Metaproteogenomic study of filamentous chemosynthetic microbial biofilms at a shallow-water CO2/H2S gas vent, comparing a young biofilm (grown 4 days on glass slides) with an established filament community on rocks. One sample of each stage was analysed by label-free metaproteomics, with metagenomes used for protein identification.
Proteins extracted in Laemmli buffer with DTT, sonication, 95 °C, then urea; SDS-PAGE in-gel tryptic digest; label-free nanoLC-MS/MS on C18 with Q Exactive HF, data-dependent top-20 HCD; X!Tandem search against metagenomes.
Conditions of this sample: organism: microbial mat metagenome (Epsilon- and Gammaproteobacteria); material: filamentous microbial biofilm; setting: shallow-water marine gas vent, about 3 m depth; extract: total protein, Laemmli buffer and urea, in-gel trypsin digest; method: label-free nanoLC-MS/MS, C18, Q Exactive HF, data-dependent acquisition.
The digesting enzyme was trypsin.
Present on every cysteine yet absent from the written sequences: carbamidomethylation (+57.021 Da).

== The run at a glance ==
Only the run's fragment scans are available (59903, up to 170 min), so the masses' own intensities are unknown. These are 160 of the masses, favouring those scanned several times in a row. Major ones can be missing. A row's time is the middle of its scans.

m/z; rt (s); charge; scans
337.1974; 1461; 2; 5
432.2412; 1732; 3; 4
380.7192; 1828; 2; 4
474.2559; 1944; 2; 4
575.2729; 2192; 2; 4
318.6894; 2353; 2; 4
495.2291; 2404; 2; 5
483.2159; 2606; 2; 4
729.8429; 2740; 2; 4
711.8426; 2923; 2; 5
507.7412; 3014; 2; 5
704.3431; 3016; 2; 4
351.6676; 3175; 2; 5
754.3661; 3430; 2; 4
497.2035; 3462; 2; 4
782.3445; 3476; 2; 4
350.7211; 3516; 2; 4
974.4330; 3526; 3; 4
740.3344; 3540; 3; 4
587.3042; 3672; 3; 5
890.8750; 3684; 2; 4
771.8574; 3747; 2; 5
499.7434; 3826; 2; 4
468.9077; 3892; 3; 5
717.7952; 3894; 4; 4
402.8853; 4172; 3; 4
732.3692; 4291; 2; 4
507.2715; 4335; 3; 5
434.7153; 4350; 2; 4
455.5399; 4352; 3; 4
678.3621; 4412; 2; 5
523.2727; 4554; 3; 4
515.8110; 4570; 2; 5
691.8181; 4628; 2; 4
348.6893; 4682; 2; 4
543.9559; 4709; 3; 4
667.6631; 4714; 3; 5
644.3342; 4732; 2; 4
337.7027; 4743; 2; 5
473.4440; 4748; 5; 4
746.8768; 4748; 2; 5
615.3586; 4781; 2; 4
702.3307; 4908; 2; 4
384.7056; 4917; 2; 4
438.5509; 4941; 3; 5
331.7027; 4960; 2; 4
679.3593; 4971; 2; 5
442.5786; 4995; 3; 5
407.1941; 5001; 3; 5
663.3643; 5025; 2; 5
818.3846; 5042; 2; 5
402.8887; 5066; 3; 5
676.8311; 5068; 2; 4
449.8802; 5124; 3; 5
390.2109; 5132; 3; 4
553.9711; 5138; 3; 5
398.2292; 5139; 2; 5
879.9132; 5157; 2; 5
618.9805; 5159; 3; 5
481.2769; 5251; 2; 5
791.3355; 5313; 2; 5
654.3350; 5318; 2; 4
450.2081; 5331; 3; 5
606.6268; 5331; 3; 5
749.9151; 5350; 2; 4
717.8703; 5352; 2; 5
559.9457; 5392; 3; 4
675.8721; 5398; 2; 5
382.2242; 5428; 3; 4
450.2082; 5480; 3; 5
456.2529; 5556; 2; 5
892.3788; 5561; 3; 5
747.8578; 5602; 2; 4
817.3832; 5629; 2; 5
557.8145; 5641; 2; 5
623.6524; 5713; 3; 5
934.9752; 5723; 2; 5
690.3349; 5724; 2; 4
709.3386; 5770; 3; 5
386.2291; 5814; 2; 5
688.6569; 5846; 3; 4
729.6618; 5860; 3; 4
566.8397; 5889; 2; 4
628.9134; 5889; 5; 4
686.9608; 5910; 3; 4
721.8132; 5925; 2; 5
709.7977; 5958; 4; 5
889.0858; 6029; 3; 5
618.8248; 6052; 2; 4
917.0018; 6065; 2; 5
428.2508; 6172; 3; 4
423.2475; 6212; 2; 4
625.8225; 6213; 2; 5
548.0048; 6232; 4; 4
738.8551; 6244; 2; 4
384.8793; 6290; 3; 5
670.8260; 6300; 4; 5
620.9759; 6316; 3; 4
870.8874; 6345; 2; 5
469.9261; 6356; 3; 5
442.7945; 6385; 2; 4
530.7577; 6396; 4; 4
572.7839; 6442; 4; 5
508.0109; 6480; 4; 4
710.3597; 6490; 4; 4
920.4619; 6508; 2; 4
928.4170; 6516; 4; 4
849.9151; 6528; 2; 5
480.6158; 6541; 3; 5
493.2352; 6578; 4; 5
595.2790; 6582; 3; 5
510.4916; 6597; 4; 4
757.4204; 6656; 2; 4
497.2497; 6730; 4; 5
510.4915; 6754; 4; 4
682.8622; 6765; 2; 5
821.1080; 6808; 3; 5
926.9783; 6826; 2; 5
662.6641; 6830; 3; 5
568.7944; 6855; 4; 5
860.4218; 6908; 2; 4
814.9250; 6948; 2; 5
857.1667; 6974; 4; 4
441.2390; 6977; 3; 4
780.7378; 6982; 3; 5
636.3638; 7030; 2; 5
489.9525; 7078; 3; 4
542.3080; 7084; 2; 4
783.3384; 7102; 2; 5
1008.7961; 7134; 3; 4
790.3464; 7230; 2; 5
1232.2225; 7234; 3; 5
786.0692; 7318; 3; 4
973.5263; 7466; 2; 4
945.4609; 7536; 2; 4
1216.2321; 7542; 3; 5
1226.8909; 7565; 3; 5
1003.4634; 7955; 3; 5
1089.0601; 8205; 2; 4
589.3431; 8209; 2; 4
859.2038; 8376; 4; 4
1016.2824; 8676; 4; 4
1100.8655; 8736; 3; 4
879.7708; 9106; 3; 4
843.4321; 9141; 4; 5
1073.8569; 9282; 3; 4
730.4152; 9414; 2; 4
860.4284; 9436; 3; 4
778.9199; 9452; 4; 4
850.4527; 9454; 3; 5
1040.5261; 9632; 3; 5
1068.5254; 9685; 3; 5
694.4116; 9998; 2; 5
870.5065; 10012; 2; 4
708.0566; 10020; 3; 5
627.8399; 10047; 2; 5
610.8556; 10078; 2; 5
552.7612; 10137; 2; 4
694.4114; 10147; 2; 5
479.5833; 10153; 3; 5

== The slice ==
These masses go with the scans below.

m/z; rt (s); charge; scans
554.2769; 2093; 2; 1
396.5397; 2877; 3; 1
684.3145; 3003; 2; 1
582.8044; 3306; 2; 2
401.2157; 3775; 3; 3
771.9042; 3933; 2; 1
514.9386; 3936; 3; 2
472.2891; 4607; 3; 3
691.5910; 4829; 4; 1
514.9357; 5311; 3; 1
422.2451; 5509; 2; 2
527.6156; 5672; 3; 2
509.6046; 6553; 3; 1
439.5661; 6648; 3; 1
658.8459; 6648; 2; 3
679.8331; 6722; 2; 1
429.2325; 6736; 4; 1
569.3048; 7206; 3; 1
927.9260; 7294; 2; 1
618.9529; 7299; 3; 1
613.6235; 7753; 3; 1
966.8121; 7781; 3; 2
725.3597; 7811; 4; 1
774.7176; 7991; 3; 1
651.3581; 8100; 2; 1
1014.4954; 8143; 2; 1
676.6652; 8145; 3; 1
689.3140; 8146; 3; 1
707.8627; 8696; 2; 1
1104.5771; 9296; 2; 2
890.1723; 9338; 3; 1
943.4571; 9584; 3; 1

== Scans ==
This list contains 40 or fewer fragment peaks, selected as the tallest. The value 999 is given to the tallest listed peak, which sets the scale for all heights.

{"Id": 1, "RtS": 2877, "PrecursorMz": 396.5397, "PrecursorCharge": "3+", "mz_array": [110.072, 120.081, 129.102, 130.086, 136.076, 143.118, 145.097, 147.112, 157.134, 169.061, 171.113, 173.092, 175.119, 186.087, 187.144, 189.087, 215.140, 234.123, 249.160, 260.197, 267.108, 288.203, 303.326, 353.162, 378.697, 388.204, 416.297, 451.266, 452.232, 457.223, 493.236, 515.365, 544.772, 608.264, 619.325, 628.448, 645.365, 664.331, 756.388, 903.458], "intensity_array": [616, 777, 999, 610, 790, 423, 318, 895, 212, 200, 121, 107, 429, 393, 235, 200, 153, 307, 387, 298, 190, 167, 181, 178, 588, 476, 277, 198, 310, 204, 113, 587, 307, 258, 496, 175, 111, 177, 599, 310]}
Fragment matches: 147.11 -> y1 +K | 260.20 -> y2 +L | 619.33 -> y5 +EET | 756.39 -> y6 +H | 378.70 -> y6++ | 903.46 -> y7 +F | 452.23 -> y7++ | 544.77 -> y9++ +AN | 171.11 -> b2 +VA | 129.10 -> y1-H2O | 130.09 -> y1-NH3 | 143.12 -> a2 | 186.09 -> AN internal | 187.14 -> TL-CO internal | 215.14 -> TL internal | 267.11 -> HE internal | 110.07 -> Imm-H | 120.08 -> Imm-F
Proposed peptide: VANFHEETLK (confidence 0.99)

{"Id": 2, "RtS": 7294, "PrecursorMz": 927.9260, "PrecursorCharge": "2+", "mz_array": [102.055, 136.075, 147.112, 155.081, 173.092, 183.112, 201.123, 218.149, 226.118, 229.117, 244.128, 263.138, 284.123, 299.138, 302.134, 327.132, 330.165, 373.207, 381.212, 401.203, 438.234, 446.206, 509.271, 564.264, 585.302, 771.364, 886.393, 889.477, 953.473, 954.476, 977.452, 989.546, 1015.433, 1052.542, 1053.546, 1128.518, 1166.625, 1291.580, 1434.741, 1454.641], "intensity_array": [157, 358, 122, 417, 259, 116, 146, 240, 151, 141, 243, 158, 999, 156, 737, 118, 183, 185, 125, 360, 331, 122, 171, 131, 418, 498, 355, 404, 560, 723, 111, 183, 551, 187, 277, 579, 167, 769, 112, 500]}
Fragment matches: 147.11 -> y1 +K | 218.15 -> y2 +A | 381.21 -> y3 +Y | 438.23 -> y4 +G | 585.30 -> y5 +F | 771.36 -> y7 +GE | 886.39 -> y8 +D | 1015.43 -> y9 +E | 1128.52 -> y10 +L | 1291.58 -> y11 +Y | 1454.64 -> y12 +Y | 173.09 -> b2 +AT | 302.13 -> b3 +E | 401.20 -> b4 +V | 564.26 -> b5 +Y | 201.12 -> y2-NH3 | 155.08 -> b2-H2O | 284.12 -> b3-H2O | 373.21 -> a4 | 229.12 -> EV internal | 263.14 -> VY internal | 299.14 -> YY-CO internal | 327.13 -> YY internal | 330.17 -> TEV internal | 102.06 -> Imm-E | 136.08 -> Imm-Y
Proposed peptide: ATEVYYLEDGEFGYAK (confidence 0.99)

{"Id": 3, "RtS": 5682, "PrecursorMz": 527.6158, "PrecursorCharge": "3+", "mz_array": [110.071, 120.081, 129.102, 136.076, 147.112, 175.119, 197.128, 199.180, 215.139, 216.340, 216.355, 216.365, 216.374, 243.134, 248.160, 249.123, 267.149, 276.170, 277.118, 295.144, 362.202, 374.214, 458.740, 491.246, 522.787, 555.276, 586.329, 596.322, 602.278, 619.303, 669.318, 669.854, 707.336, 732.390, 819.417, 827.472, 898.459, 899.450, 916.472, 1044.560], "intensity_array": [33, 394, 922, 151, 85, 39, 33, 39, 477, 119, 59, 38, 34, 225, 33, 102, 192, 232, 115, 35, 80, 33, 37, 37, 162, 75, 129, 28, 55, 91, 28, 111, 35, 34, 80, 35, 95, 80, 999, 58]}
Fragment matches: 147.11 -> y1 +K | 248.16 -> y2 +T | 362.20 -> y3 +N | 491.25 -> y4 +E | 619.30 -> y5 +Q | 732.39 -> y6 +I | 819.42 -> y7 +S | 916.47 -> y8 +P | 458.74 -> y8++ | 1044.56 -> y9 +K | 522.79 -> y9++ | 596.32 -> y10++ +F | 669.85 -> y11++ +F | 243.13 -> b2 +IE | 129.10 -> y1-H2O | 602.28 -> y5-NH3 | 898.46 -> y8-H2O | 899.45 -> y8-NH3 | 215.14 -> a2 | 249.12 -> EF-CO internal | 267.15 -> FF-CO internal | 276.17 -> FK internal | 277.12 -> EF internal | 295.14 -> FF internal | 555.28 -> PSIQE internal | 669.32 -> PSIQEN internal | 120.08 -> Imm-F
Proposed peptide: IEFFKPSIQENTK (confidence 0.99)

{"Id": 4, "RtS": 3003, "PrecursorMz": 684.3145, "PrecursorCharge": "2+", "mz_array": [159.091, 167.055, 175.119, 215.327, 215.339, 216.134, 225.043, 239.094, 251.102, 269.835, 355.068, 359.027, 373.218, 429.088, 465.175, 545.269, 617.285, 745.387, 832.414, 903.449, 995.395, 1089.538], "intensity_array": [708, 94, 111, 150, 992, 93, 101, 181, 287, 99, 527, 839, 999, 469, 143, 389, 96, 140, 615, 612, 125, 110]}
Fragment matches: 175.12 -> y1 +R | 373.22 -> y3 +PT | 617.29 -> y5 +ED | 745.39 -> y6 +K | 832.41 -> y7 +S | 903.45 -> y8 +A | 1089.54 -> y9 +W | 545.27 -> y9++ | 465.18 -> b3 +DYW | 995.40 -> b8 | 251.10 -> a2 | 216.13 -> SK internal | 159.09 -> Imm-W
Proposed peptide: DYWASKEDPTR (confidence 0.99)

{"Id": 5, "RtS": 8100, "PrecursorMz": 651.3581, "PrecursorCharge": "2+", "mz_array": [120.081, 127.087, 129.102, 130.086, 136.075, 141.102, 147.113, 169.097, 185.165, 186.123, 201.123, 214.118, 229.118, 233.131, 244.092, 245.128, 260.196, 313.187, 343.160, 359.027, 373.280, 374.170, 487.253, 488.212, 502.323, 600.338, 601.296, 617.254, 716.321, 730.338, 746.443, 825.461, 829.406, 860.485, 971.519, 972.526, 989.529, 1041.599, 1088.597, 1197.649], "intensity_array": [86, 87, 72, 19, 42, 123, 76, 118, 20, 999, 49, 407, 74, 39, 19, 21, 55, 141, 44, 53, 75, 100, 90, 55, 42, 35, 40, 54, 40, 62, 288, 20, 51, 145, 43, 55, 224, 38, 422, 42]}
Fragment matches: 147.11 -> y1 +K | 260.20 -> y2 +I | 373.28 -> y3 +L | 502.32 -> y4 +E | 746.44 -> y6 +PF | 860.49 -> y7 +N | 989.53 -> y8 +E | 1088.60 -> y9 +V | 214.12 -> b2 +NV | 313.19 -> b3 +V | 129.10 -> y1-H2O | 130.09 -> y1-NH3 | 971.52 -> y8-H2O | 186.12 -> a2 | 201.12 -> VE-CO internal | 229.12 -> VE internal | 244.09 -> EN internal | 245.13 -> PF internal | 343.16 -> VEN internal | 374.17 -> PFE internal | 487.25 -> PFEL internal | 488.21 -> ENPF internal | 600.34 -> PFELI internal | 120.08 -> Imm-F
Proposed peptide: NVVENPFELIK (confidence 0.99)

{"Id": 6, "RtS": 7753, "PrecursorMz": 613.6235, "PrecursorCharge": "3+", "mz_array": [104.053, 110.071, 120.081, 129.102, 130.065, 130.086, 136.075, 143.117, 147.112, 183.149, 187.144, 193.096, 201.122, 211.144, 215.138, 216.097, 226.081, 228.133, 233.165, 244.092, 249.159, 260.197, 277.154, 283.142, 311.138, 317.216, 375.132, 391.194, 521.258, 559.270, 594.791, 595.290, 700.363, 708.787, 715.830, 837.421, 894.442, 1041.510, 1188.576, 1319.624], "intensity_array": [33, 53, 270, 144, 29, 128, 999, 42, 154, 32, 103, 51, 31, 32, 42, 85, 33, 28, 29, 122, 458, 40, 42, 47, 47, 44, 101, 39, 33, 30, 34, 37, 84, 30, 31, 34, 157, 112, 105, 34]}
Fragment matches: 147.11 -> y1 +K | 260.20 -> y2 +I | 317.22 -> y3 +G | 700.36 -> y6 +GYY | 837.42 -> y7 +H | 894.44 -> y8 +G | 1041.51 -> y9 +F | 521.26 -> y9++ | 1188.58 -> y10 +F | 594.79 -> y10++ | 1319.62 -> y11 +M | 559.27 -> y14+++ +LNE | 277.15 -> b2 +YL | 391.19 -> b3 +N | 129.10 -> y1-H2O | 130.09 -> y1-NH3 | 715.83 -> y12-H2O++ | 249.16 -> a2 | 216.10 -> NE-CO internal | 226.08 -> NE-H2O internal | 228.13 -> LN internal | 244.09 -> NE internal | 375.13 -> NEM internal | 104.05 -> Imm-M | 110.07 -> Imm-H | 120.08 -> Imm-F | 136.08 -> Imm-Y | 595.29 -> y10++ 13C
Proposed peptide: YLNEMFFGHGYYGIK (confidence 0.99)

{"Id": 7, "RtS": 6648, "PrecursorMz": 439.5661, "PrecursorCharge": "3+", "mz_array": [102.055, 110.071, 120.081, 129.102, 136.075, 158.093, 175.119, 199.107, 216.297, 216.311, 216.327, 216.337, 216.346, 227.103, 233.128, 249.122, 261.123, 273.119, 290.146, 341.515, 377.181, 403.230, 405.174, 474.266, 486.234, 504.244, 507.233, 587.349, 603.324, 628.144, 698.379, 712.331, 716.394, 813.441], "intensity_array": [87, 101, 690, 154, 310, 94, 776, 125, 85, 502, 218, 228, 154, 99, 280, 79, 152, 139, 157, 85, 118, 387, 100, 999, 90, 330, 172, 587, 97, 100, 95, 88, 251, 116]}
Fragment matches: 175.12 -> y1 +R | 290.15 -> y2 +D | 403.23 -> y3 +I | 474.27 -> y4 +A | 587.35 -> y5 +I | 716.39 -> y6 +E | 813.44 -> y7 +P | 405.17 -> b4 | 504.24 -> b5 +V | 158.09 -> y1-NH3 | 273.12 -> y2-NH3 | 698.38 -> y6-H2O | 486.23 -> b5-H2O | 712.33 -> b7-H2O | 377.18 -> a4 | 199.11 -> PE-CO internal | 227.10 -> PE internal | 233.13 -> PY-CO internal | 261.12 -> PY internal | 102.06 -> Imm-E | 136.08 -> Imm-Y
Proposed peptide: SGPYVPEIAIDR (confidence 0.99)

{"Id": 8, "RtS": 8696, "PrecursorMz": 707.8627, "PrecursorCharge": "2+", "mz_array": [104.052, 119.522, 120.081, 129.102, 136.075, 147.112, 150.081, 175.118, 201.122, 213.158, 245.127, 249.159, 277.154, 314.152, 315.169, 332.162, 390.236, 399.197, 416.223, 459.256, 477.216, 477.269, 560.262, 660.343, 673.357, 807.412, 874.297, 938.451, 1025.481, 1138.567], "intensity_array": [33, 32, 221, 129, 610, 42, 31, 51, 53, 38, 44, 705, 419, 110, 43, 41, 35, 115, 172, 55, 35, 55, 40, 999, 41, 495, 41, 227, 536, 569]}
Fragment matches: 175.12 -> y1 +R | 416.22 -> y4 +PSG | 660.34 -> y6 +PF | 807.41 -> y7 +F | 938.45 -> y8 +M | 1025.48 -> y9 +S | 1138.57 -> y10 +L | 277.15 -> b2 +YI | 390.24 -> b3 +L | 477.27 -> b4 +S | 399.20 -> y4-NH3 | 459.26 -> b4-H2O | 249.16 -> a2 | 201.12 -> LS internal | 245.13 -> FP internal | 314.15 -> LSM-H2O internal | 332.16 -> LSM internal | 104.05 -> Imm-M | 120.08 -> Imm-F | 136.08 -> Imm-Y
Proposed peptide: YILSMFPFPSGR (confidence 0.99)

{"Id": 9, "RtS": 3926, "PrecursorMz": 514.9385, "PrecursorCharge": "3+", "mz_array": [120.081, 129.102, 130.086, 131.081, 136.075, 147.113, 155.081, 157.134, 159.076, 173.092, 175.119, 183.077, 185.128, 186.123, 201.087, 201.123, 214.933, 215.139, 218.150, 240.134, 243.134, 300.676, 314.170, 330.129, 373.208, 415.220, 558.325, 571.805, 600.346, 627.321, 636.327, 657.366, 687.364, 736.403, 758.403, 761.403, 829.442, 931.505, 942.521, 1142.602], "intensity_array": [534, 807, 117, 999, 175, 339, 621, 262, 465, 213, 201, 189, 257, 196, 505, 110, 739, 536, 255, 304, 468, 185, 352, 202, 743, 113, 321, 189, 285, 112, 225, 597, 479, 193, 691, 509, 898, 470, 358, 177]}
Fragment matches: 147.11 -> y1 +K | 373.21 -> y3 +PE | 558.33 -> y5 +GK | 687.36 -> y6 +E | 758.40 -> y7 +A | 829.44 -> y8 +A | 415.22 -> y8++ | 942.52 -> y9 +L | 1142.60 -> y11 +AE | 571.81 -> y11++ | 636.33 -> y12++ +E | 159.08 -> b2 +SA | 129.10 -> y1-H2O | 130.09 -> y1-NH3 | 627.32 -> y12-H2O++ | 131.08 -> a2 | 157.13 -> AI-CO internal | 173.09 -> EA-CO internal | 183.08 -> EA-H2O internal | 185.13 -> AI internal | 186.12 -> GK internal | 201.09 -> EA internal | 215.14 -> IE-CO internal | 243.13 -> IE internal | 314.17 -> AIE internal | 330.13 -> EAE internal
Proposed peptide: SAIEAELAAEGKPEK (confidence 0.99)

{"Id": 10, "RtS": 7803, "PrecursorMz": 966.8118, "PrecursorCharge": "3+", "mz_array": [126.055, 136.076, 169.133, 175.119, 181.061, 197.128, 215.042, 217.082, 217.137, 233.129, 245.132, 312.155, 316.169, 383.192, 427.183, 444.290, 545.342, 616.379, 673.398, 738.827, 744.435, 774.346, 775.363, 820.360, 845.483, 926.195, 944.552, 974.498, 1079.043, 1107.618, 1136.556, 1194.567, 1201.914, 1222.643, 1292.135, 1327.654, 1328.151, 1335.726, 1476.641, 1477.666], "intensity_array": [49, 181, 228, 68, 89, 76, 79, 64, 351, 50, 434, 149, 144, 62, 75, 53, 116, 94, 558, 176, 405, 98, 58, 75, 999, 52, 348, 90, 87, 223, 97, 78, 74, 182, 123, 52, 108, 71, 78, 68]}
Fragment matches: 175.12 -> y1 +R | 444.29 -> y4 +GLV | 545.34 -> y5 +T | 616.38 -> y6 +A | 673.40 -> y7 +G | 744.44 -> y8 +A | 845.48 -> y9 +T | 944.55 -> y10 +V | 197.13 -> b2-CH4SO | 233.13 -> a2 | 217.08 -> TD internal | 312.16 -> PVD internal | 383.19 -> APVD internal | 427.18 -> PVDN[Deamidated] internal | 136.08 -> Imm-Y
Proposed peptide: IM[Oxidation]APVDN[Deamidated]GYKTDEQLDFVTAGATGLVR (confidence 0.45); IMAP[Oxidation]VDNGYKTDEQLDFVTAGATGLVR picked at isotope +1 (confidence 0.40)

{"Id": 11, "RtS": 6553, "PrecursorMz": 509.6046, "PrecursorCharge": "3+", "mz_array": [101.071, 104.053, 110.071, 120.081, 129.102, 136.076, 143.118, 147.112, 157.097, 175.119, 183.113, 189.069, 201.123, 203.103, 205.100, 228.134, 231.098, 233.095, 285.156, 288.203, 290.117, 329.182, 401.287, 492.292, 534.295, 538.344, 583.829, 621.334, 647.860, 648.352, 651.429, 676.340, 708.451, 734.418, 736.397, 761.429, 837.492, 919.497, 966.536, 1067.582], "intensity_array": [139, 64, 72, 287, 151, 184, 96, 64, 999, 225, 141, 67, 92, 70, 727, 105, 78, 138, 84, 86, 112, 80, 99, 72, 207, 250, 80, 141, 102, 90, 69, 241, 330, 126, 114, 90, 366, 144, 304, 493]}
Fragment matches: 175.12 -> y1 +R | 288.20 -> y2 +I | 401.29 -> y3 +L | 538.34 -> y4 +H | 651.43 -> y5 +L | 708.45 -> y6 +G | 837.49 -> y7 +E | 966.54 -> y8 +E | 1067.58 -> y9 +T | 534.30 -> y9++ | 583.83 -> y10++ +V | 647.86 -> y12++ +GA | 233.10 -> b2 +TM | 290.12 -> b3 +G | 205.10 -> a2 | 183.11 -> VT-H2O internal | 189.07 -> MG internal | 201.12 -> VT internal | 203.10 -> TE-CO internal | 228.13 -> GAV internal | 231.10 -> TE internal | 329.18 -> GAVT internal | 104.05 -> Imm-M | 110.07 -> Imm-H
Proposed peptide: TMGAVTEEGLHLIR (confidence 0.99)
Another precursor seems to contribute: VGQLELFGR (2+, m/z 509.79): 157.10 -> b2 | 285.16 -> b3 | 492.29 -> y4 | 621.33 -> y5 | 734.42 -> y6 | 919.50 -> y8

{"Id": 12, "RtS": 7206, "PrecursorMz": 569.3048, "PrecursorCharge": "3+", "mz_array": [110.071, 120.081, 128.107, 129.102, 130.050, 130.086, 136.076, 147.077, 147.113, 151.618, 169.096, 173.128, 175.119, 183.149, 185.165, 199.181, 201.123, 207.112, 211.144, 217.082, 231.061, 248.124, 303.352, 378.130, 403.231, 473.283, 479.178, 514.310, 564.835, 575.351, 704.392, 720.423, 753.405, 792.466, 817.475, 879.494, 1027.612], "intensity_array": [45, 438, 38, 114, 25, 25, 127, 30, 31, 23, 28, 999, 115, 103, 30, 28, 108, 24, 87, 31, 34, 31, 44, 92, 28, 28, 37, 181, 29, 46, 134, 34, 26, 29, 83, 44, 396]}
Fragment matches: 147.11 -> y1 +K | 575.35 -> y5 | 704.39 -> y6 +E | 817.48 -> y7 +I | 1027.61 -> y9 +PL | 514.31 -> y9++ | 564.84 -> y10++ +T | 201.12 -> b2 +SI | 129.10 -> y1-H2O | 130.09 -> y1-NH3 | 173.13 -> a2 | 183.15 -> PL-CO internal | 211.14 -> PL internal | 231.06 -> DD internal | 378.13 -> DDF internal | 479.18 -> DDFT internal | 120.08 -> Imm-F
Proposed peptide: SIDDFTPLIETAQKK (confidence 0.99)

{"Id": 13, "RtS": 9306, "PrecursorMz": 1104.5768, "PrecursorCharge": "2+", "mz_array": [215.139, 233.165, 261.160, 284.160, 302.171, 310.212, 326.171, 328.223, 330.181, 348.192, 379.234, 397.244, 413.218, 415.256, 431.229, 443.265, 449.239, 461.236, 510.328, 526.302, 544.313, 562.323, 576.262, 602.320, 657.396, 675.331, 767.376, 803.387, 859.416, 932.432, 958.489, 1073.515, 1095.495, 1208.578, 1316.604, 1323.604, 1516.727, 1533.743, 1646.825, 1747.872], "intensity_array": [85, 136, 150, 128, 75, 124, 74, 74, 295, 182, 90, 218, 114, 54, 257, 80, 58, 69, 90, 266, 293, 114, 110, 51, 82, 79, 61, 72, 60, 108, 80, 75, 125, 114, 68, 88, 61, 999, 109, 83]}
Fragment matches: 461.24 -> y4 | 576.26 -> y5 +D | 675.33 -> y6 +V | 803.39 -> y7 +Q | 932.43 -> y8 +E | 1095.50 -> y9 +Y | 1208.58 -> y10 +L | 1323.60 -> y11 +D | 1533.74 -> y13 +PL | 767.38 -> y13++ | 1646.83 -> y14 +L | 1747.87 -> y15 +T | 261.16 -> b2 +IF | 348.19 -> b3 +S | 562.32 -> b5 +IT | 1516.73 -> y13-NH3 | 330.18 -> b3-H2O | 443.27 -> b4-H2O | 544.31 -> b5-H2O | 657.40 -> b6-H2O | 233.17 -> a2 | 215.14 -> IT internal | 284.16 -> SIT-H2O internal | 302.17 -> SIT internal | 310.21 -> ITL-H2O internal | 326.17 -> PLD internal | 328.22 -> ITL internal | 415.26 -> SITL internal | 449.24 -> FSIT internal | 602.32 -> PLDLY internal
Proposed peptide: IFSITLPLDLYEQVDQDAK (confidence 0.99)

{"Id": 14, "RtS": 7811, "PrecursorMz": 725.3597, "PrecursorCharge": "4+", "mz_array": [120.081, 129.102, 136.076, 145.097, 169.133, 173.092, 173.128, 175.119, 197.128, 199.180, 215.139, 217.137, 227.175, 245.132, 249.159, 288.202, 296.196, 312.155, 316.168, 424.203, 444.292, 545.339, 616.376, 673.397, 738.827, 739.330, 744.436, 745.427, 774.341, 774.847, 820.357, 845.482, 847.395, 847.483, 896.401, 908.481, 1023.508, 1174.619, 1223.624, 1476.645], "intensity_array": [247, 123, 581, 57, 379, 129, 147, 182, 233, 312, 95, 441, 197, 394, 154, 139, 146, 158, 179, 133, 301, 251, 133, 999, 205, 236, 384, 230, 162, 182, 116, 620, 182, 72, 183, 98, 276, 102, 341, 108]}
Fragment matches: 175.12 -> y1 +R | 444.29 -> y4 +GLV | 545.34 -> y5 +T | 616.38 -> y6 +A | 673.40 -> y7 +G | 744.44 -> y8 +A | 845.48 -> y9 +T | 197.13 -> b2-CH4SO | 312.16 -> PVD internal | 120.08 -> Imm-F | 136.08 -> Imm-Y
Proposed peptide: IM[Oxidation]APVDN[Deamidated]GYKTDEQLDFVTAGATGLVR (confidence 0.65); IMAP[Oxidation]VDNGYKTDEQLDFVTAGATGLVR picked at isotope +1 (confidence 0.20)

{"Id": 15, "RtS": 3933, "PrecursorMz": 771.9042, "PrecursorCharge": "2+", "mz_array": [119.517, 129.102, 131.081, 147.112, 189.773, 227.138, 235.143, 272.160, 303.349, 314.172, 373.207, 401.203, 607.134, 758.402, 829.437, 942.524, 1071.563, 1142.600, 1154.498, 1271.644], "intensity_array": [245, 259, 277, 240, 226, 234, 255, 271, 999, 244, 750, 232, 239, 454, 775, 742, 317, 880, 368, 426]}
Same neutral mass as scan 9, at another charge and at about the same time. Recurring here: scan 9's y1, y3, y7, y8, y9 and y11.
Fragment matches: 147.11 -> y1 +K | 373.21 -> y3 +PE | 758.40 -> y7 | 829.44 -> y8 +A | 942.52 -> y9 +L | 1071.56 -> y10 +E | 1142.60 -> y11 +A | 1271.64 -> y12 +E | 272.16 -> b3 +SAI | 401.20 -> b4 +E | 129.10 -> y1-H2O | 131.08 -> a2 | 314.17 -> AIE internal
Proposed peptide: SAIEAELAAEGKPEK (confidence 0.99)

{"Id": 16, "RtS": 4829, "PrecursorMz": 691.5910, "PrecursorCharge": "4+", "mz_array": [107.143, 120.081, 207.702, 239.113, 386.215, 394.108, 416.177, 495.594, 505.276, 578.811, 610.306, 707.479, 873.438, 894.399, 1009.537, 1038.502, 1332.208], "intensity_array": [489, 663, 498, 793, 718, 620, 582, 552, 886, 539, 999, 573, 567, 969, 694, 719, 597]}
Fragment matches: 894.40 -> y8 | 239.11 -> b2 +TH | 1009.54 -> b9 | 505.28 -> b9++ | 578.81 -> b10++ +F | 386.22 -> b10+++ | 416.18 -> TANE internal | 120.08 -> Imm-F
Proposed peptide: THFKPTPSIFQEQNTINTANEAM[Oxidation]K (confidence 0.60)

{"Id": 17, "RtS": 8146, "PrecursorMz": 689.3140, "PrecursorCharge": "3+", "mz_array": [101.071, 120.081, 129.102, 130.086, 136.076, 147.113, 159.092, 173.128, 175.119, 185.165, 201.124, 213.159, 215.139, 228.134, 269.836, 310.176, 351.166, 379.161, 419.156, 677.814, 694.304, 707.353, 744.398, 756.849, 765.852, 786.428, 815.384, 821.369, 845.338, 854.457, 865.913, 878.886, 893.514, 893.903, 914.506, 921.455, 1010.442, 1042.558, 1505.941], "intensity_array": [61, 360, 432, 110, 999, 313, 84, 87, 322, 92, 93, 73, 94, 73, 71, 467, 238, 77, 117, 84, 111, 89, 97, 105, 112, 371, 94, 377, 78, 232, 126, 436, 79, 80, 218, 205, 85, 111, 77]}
Fragment matches: 147.11 -> y1 +K | 310.18 -> y2 +Y | 765.85 -> y13++ | 815.38 -> y14++ +V | 865.91 -> y15++ +T | 129.10 -> y1-H2O | 130.09 -> y1-NH3 | 694.30 -> y6-H2O | 756.85 -> y13-H2O++ | 419.16 -> b4-H2O | 136.08 -> Imm-Y
Proposed peptide: DGYTVPTLINLETGEDYK, carrying a calcium ion in place of two protons (+37.947 Da) at an undetermined site (confidence 0.40)

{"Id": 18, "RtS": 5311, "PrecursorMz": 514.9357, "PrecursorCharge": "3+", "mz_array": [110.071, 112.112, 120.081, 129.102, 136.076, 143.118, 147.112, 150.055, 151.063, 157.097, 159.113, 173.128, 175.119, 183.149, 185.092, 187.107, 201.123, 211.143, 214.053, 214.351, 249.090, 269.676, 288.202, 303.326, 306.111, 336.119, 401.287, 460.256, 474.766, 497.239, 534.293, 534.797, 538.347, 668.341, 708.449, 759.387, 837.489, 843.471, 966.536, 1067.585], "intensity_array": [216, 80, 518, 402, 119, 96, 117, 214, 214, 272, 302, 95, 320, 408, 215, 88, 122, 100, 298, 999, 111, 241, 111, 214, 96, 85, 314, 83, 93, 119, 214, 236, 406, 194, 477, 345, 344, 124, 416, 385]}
Compared with scan 11, the neutral mass is about 15.99 Da heavier. Shared peaks include that scan's y2, y3, y4, y6, y7, y8, y9 and y9++. Moved by the same mass: that scan's b2 to 249.09, b3 to 306.11.
Fragment matches: 175.12 -> y1 +R | 288.20 -> y2 +I | 401.29 -> y3 +L | 538.35 -> y4 +H | 269.68 -> y4++ | 708.45 -> y6 +GL | 837.49 -> y7 +E | 966.54 -> y8 +E | 1067.59 -> y9 +T | 534.29 -> y9++ | 249.09 -> b2 +TM[Oxidation] | 306.11 -> b3 +G | 474.77 -> y8-H2O++ | 185.09 -> b2-CH4SO | 110.07 -> Imm-H | 534.80 -> y9++ 13C
Proposed peptide: TM[Oxidation]GAVTEEGLHLIR (confidence 0.99)

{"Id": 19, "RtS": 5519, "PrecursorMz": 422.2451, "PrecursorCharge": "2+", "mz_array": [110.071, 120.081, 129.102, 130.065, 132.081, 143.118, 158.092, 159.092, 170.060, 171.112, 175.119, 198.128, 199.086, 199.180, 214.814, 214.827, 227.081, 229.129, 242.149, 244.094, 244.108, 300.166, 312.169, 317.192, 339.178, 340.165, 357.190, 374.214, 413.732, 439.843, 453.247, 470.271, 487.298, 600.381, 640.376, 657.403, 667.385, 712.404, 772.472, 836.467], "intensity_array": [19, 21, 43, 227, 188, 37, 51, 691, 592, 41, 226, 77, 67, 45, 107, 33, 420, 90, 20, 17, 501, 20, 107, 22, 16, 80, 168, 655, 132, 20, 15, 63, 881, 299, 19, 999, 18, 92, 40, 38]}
Fragment matches: 175.12 -> y1 +R | 317.19 -> y3 +AA | 374.21 -> y4 +G | 487.30 -> y5 +L | 600.38 -> y6 +I | 657.40 -> y7 +G | 244.11 -> b2 +WG | 357.19 -> b3 +I | 470.27 -> b4 +L | 158.09 -> y1-NH3 | 229.13 -> y2-NH3 | 300.17 -> y3-NH3 | 640.38 -> y7-NH3 | 339.18 -> b3-H2O | 413.73 -> precursor-NH3++ | 143.12 -> GI-CO internal | 171.11 -> GI internal | 242.15 -> LGA internal | 159.09 -> Imm-W
Proposed peptide: WGILGAAR (confidence 0.99)

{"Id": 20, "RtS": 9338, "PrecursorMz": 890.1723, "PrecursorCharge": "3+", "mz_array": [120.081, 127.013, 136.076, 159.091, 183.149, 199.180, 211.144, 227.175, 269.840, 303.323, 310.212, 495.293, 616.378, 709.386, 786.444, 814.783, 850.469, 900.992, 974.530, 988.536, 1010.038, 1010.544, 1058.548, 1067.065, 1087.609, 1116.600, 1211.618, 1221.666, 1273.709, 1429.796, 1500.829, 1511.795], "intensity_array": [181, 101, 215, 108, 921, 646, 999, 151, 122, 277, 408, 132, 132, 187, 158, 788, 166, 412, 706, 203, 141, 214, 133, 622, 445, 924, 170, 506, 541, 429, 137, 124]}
Fragment matches: 616.38 -> y6 | 988.54 -> y9 +EKD | 1087.61 -> y10 +V | 1273.71 -> y12 +SV | 1429.80 -> y14 +GV | 1500.83 -> y15 +A | 786.44 -> y16++ +A | 850.47 -> y17++ +Q | 900.99 -> y18++ +T | 974.53 -> y19++ +F | 1010.04 -> y20++ +A | 1067.07 -> y21++ +N | 1116.60 -> y22++ +V | 1221.67 -> y24++ +PI | 814.78 -> y24+++ | 227.18 -> b2 +LL | 1058.55 -> y21-NH3++ | 199.18 -> a2 | 183.15 -> LP-CO internal | 211.14 -> LP internal | 310.21 -> PIV internal | 495.29 -> PIVNA internal | 120.08 -> Imm-F | 1010.54 -> y20++ 13C
Proposed peptide: LLPIVNAFTQAAGVSVVEKDISLAGR (confidence 0.99)

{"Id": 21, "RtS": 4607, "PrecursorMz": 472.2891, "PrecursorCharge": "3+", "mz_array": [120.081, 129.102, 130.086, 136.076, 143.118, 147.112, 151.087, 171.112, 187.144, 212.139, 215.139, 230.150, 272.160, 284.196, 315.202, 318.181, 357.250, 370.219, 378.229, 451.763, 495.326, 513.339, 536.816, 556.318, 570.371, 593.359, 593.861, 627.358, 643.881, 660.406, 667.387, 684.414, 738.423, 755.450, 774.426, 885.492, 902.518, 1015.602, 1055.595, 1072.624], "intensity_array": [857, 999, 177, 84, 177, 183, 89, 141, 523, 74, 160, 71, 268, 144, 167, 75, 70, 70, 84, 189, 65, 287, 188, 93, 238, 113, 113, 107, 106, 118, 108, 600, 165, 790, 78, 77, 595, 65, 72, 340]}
Fragment matches: 147.11 -> y1 +K | 187.14 -> y3++ +LL | 1015.60 -> y9 | 643.88 -> y12++ +LSA | 129.10 -> y1-H2O | 130.09 -> y1-NH3
Proposed peptide: KLSAELDATILLK (confidence 0.50)

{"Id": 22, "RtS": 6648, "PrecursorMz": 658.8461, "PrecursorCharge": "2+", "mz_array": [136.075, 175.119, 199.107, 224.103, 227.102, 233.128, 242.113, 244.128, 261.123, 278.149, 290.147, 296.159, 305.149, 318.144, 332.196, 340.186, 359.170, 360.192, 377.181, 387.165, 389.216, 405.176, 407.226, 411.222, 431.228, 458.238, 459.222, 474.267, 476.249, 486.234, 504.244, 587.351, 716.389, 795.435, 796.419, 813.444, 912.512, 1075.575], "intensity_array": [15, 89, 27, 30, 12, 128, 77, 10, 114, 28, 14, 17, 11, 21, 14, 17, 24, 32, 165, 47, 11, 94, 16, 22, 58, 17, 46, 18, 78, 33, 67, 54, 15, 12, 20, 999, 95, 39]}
The same neutral mass as scan 7, at another charge and at about the same time. Recurring here: scan 7's b4, b5, y1, y2, y4, y5, y6 and y7.
Fragment matches: 175.12 -> y1 +R | 290.15 -> y2 +D | 474.27 -> y4 +AI | 587.35 -> y5 +I | 716.39 -> y6 +E | 813.44 -> y7 +P | 407.23 -> y7++ | 912.51 -> y8 +V | 1075.58 -> y9 +Y | 242.11 -> b3 +SGP | 405.18 -> b4 +Y | 504.24 -> b5 +V | 795.44 -> y7-H2O | 796.42 -> y7-NH3 | 224.10 -> b3-H2O | 387.17 -> b4-H2O | 486.23 -> b5-H2O | 377.18 -> a4 | 476.25 -> a5 | 199.11 -> PE-CO internal | 227.10 -> PE internal | 233.13 -> PY-CO internal | 261.12 -> PY internal | 318.14 -> GPY internal | 340.19 -> PEI internal | 360.19 -> PYV internal | 411.22 -> PEIA internal | 136.08 -> Imm-Y
Proposed peptide: SGPYVPEIAIDR (confidence 0.99)

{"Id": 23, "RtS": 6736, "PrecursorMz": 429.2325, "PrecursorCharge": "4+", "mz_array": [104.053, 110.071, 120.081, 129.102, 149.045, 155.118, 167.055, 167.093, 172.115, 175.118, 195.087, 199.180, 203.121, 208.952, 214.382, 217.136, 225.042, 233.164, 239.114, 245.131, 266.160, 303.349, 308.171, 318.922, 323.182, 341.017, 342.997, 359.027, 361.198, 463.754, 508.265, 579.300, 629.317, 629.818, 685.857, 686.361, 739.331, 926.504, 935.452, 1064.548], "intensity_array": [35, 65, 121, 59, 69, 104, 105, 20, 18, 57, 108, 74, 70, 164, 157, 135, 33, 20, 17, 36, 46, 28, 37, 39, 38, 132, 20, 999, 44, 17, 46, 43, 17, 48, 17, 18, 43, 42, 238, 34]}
Fragment matches: 175.12 -> y1 +R | 361.20 -> y2 +W | 508.27 -> y3 +F | 579.30 -> y4 +A | 739.33 -> y5 +C | 935.45 -> y7 +PV | 629.32 -> y10++ +GHK | 685.86 -> y11++ +I | 203.12 -> a2 | 308.17 -> IGH internal | 323.18 -> GHK internal | 104.05 -> Imm-M | 110.07 -> Imm-H | 120.08 -> Imm-F | 686.36 -> y11++ 13C
Proposed peptide: VMLIGHKPVCAFWR (confidence 0.99)

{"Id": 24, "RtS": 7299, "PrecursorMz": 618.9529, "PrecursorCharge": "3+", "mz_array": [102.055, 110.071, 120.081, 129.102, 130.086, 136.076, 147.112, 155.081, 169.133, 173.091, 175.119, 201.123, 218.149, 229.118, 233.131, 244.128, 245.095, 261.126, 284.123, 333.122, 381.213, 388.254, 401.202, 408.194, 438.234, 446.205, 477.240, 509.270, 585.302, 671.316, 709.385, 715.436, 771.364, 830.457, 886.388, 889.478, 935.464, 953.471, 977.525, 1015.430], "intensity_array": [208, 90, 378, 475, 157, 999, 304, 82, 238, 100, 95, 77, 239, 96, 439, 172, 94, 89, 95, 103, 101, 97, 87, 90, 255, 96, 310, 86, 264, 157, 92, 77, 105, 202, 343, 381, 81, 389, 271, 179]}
The same neutral mass as scan 2, at another charge and at about the same time. The peaks in common include that scan's y1, y2, y3, y4, y5, y7, y8 and y9.
Fragment matches: 147.11 -> y1 +K | 218.15 -> y2 +A | 381.21 -> y3 +Y | 438.23 -> y4 +G | 585.30 -> y5 +F | 771.36 -> y7 +GE | 886.39 -> y8 +D | 1015.43 -> y9 +E | 173.09 -> b2 +AT | 401.20 -> b4 +EV | 129.10 -> y1-H2O | 130.09 -> y1-NH3 | 201.12 -> y2-NH3 | 155.08 -> b2-H2O | 284.12 -> b3-H2O | 229.12 -> EV internal | 102.06 -> Imm-E | 120.08 -> Imm-F | 136.08 -> Imm-Y
Proposed peptide: ATEVYYLEDGEFGYAK (confidence 0.99)

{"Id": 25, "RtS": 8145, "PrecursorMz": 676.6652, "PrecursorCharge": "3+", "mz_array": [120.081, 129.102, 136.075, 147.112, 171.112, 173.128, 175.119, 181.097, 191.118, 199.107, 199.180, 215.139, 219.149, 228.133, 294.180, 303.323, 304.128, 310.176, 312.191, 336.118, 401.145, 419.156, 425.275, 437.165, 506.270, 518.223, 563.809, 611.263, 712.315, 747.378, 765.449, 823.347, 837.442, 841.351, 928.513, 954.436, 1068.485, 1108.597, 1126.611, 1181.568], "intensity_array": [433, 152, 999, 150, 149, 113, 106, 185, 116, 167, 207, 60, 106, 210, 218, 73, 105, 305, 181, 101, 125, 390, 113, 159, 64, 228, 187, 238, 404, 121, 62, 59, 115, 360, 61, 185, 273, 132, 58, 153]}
Fragment matches: 147.11 -> y1 +K | 310.18 -> y2 +Y | 611.26 -> y5 +GED | 712.32 -> y6 +T | 841.35 -> y7 +E | 954.44 -> y8 +L | 1068.49 -> y9 +N | 1181.57 -> y10 +I | 336.12 -> b3 +DGY | 437.17 -> b4 +T | 129.10 -> y1-H2O | 823.35 -> y7-H2O | 419.16 -> b4-H2O | 518.22 -> b5-H2O | 171.11 -> PT-CO internal | 181.10 -> PT-H2O internal | 199.11 -> PT internal | 215.14 -> TL internal | 228.13 -> IN internal | 294.18 -> PTL-H2O internal | 312.19 -> PTL internal | 425.28 -> PTLI internal | 136.08 -> Imm-Y
Proposed peptide: DGYTVPTLINLETGEDYK (confidence 0.99)

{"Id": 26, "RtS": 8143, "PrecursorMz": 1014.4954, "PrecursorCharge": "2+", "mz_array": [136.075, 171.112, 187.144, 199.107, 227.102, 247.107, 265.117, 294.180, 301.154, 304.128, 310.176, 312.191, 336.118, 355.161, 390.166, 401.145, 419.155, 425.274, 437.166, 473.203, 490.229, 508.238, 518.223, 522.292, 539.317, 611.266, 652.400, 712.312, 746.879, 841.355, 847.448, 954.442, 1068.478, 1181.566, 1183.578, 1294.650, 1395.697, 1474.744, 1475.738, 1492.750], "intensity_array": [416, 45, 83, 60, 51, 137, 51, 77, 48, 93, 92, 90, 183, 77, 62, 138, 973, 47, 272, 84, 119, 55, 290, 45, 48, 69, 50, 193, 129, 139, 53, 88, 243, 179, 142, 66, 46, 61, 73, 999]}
The same neutral mass as scan 25, at another charge and at about the same time. Recurring here: that scan's b4, y2, y5, y6, y7, y8, y9 and y10.
Fragment matches: 310.18 -> y2 +YK | 611.27 -> y5 +GED | 712.31 -> y6 +T | 841.36 -> y7 +E | 954.44 -> y8 +L | 1068.48 -> y9 +N | 1181.57 -> y10 +I | 1294.65 -> y11 +L | 1395.70 -> y12 +T | 1492.75 -> y13 +P | 746.88 -> y13++ | 336.12 -> b3 +DGY | 437.17 -> b4 +T | 1474.74 -> b14 | 419.16 -> b4-H2O | 518.22 -> b5-H2O | 171.11 -> PT-CO internal | 199.11 -> PT internal | 247.11 -> YT-H2O internal | 265.12 -> YT internal | 294.18 -> PTL-H2O internal | 312.19 -> PTL internal | 425.27 -> PTLI internal | 539.32 -> PTLIN internal | 652.40 -> PTLINL internal | 136.08 -> Imm-Y | 1475.74 -> b14 13C
Proposed peptide: DGYTVPTLINLETGEDYK (confidence 0.99)

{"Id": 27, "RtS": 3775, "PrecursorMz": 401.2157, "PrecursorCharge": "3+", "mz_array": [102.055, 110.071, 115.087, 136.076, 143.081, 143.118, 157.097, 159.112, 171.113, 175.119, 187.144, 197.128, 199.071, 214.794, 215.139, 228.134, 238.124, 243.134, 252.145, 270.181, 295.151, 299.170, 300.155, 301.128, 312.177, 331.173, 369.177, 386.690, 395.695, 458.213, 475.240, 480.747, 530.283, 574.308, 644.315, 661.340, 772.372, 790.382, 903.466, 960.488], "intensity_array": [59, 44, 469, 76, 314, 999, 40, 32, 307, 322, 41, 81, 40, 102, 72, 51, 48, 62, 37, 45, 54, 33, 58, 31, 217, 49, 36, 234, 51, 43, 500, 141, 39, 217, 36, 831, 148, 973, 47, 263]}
Fragment matches: nothing assigned
Proposed peptide: not identified

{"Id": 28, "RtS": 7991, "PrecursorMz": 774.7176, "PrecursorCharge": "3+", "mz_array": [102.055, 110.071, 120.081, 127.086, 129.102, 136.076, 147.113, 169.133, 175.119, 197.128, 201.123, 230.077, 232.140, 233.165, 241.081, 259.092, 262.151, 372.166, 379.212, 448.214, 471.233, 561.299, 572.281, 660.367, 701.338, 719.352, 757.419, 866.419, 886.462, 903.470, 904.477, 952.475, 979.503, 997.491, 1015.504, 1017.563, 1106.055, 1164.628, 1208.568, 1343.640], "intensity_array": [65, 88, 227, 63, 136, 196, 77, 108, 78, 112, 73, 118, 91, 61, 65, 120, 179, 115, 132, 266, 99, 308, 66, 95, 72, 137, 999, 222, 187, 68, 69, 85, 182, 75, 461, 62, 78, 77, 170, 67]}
Fragment matches: 175.12 -> y1 +R | 262.15 -> y2 +S | 448.21 -> y4 +GE | 561.30 -> y5 +I | 660.37 -> y6 +V | 757.42 -> y7 +P | 379.21 -> y7++ | 886.46 -> y8 +E | 1015.50 -> y9 +E | 1343.64 -> y13 | 372.17 -> b3 +YAH | 471.23 -> b4 +V | 572.28 -> b5 +T | 719.35 -> b6 +F | 866.42 -> b7 +F | 979.50 -> b8 +L | 1208.57 -> b11 +N[Deamidated]GG | 997.49 -> y9-H2O | 701.34 -> b6-H2O | 169.13 -> PV-CO internal | 197.13 -> PV internal | 201.12 -> VT internal | 230.08 -> N[Deamidated]GG internal | 241.08 -> EE-H2O internal | 259.09 -> EE internal | 102.06 -> Imm-E | 110.07 -> Imm-H | 120.08 -> Imm-F | 136.08 -> Imm-Y
Proposed peptide: YAHVTFFLN[Deamidated]GGVEEPVIGESR (confidence 0.50); YAHVTFFLN[Deamidated]GGVEEPVLGESR (confidence 0.50)

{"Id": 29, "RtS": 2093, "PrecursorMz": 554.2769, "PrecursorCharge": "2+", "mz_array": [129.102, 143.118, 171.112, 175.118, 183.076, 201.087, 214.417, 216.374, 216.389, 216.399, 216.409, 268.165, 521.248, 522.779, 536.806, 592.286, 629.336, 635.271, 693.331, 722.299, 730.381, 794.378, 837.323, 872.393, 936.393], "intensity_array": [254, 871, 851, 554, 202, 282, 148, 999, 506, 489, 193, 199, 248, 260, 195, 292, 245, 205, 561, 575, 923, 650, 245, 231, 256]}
Fragment matches: 175.12 -> y1 +R | 521.25 -> y4 +QM[Oxidation]A | 592.29 -> y5 +A | 693.33 -> y6 +T | 794.38 -> y7 +T | 201.09 -> b2 +EA | 629.34 -> y6-CH4SO | 730.38 -> y7-CH4SO | 183.08 -> b2-H2O
Proposed peptide: EAITTAQM[Oxidation]AR (confidence 0.99)

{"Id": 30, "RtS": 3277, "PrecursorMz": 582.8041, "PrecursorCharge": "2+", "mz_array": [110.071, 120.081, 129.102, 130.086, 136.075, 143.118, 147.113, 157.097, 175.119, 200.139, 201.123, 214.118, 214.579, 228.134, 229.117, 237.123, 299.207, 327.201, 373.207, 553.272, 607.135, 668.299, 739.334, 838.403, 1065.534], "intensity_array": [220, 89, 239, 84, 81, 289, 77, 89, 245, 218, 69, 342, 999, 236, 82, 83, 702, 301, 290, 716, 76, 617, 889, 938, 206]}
Fragment matches: 175.12 -> y1 +R | 553.27 -> y4 +NTY | 668.30 -> y5 +N[Deamidated] | 739.33 -> y6 +A | 838.40 -> y7 +V | 1065.53 -> y10 +GGI | 157.10 -> b2 +VG | 214.12 -> b3 +G | 327.20 -> b4 +I | 129.10 -> a2 | 299.21 -> a4 | 228.13 -> GGI internal | 136.08 -> Imm-Y
Proposed peptide: VGGIVAN[Deamidated]NTYR (confidence 0.95)

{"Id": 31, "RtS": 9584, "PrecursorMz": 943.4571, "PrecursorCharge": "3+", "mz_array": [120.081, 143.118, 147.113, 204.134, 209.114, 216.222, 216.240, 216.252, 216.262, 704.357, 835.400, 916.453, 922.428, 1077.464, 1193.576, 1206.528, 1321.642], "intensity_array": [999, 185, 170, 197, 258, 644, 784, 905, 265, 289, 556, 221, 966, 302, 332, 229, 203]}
Fragment matches: 147.11 -> y1 +K | 204.13 -> y2 +G | 704.36 -> y7 | 835.40 -> y8 +M | 922.43 -> y9 +S | 1193.58 -> y12 +GTI | 1321.64 -> y13 +Q | 916.45 -> b9 | 143.12 -> a2 | 120.08 -> Imm-F
Proposed peptide: AVPTGTQNFMEAFIQGTISMGNDTIGK (confidence 0.90)

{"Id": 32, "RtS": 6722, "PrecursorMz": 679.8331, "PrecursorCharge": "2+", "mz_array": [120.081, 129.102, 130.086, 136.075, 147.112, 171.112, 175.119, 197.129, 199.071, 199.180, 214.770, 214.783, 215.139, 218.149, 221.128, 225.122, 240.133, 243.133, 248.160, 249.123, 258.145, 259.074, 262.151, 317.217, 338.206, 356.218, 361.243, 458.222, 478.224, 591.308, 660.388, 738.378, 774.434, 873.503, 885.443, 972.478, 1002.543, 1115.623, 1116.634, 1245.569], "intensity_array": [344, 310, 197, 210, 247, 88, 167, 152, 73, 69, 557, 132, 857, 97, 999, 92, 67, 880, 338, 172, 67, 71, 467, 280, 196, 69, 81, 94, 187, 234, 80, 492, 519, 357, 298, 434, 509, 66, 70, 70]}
Fragment matches: 175.12 -> y1 +R | 262.15 -> y2 +S | 478.22 -> y4 +TD | 591.31 -> y5 +I | 738.38 -> y6 +F | 885.44 -> y7 +F | 972.48 -> y8 +S | 1245.57 -> y11 +GSE | 171.11 -> b2 +LG | 258.15 -> b3 +S | 240.13 -> b3-H2O | 120.08 -> Imm-F
Proposed peptide: LGSESFFITDSR (confidence 0.99)

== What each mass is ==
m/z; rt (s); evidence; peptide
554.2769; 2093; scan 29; EAITTAQM[Oxidation]AR
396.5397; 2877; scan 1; VANFHEETLK
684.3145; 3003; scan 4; DYWASKEDPTR
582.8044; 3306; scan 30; VGGIVAN[Deamidated]NTYR
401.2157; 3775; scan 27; unlabelled
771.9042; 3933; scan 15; SAIEAELAAEGKPEK
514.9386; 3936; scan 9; SAIEAELAAEGKPEK
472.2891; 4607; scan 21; KLSAELDATILLK (uncertain)
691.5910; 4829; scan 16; THFKPTPSIFQEQNTINTANEAM[Oxidation]K (uncertain)
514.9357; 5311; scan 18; TM[Oxidation]GAVTEEGLHLIR
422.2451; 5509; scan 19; WGILGAAR
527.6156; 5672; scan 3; IEFFKPSIQENTK
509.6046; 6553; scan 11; TMGAVTEEGLHLIR
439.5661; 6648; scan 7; SGPYVPEIAIDR
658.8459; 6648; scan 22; SGPYVPEIAIDR
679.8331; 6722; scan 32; LGSESFFITDSR
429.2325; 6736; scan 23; VMLIGHKPVCAFWR
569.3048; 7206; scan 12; SIDDFTPLIETAQKK
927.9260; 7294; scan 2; ATEVYYLEDGEFGYAK
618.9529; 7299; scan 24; ATEVYYLEDGEFGYAK
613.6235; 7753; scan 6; YLNEMFFGHGYYGIK
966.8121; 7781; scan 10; IM[Oxidation]APVDN[Deamidated]GYKTDEQLDFVTAGATGLVR (modification uncertain)
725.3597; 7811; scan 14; IM[Oxidation]APVDN[Deamidated]GYKTDEQLDFVTAGATGLVR (modification uncertain)
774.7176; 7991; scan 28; YAHVTFFLN[Deamidated]GGVEEPVIGESR (I or L uncertain)
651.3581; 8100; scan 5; NVVENPFELIK
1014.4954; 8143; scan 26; DGYTVPTLINLETGEDYK
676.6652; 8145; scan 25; DGYTVPTLINLETGEDYK
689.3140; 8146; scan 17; DGYTVPTLINLETGEDYK and a calcium ion in place of two protons (+37.947 Da), position not fixed by the fragments (only a guess)
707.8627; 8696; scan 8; YILSMFPFPSGR
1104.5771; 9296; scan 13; IFSITLPLDLYEQVDQDAK
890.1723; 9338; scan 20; LLPIVNAFTQAAGVSVVEKDISLAGR
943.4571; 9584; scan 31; AVPTGTQNFMEAFIQGTISMGNDTIGK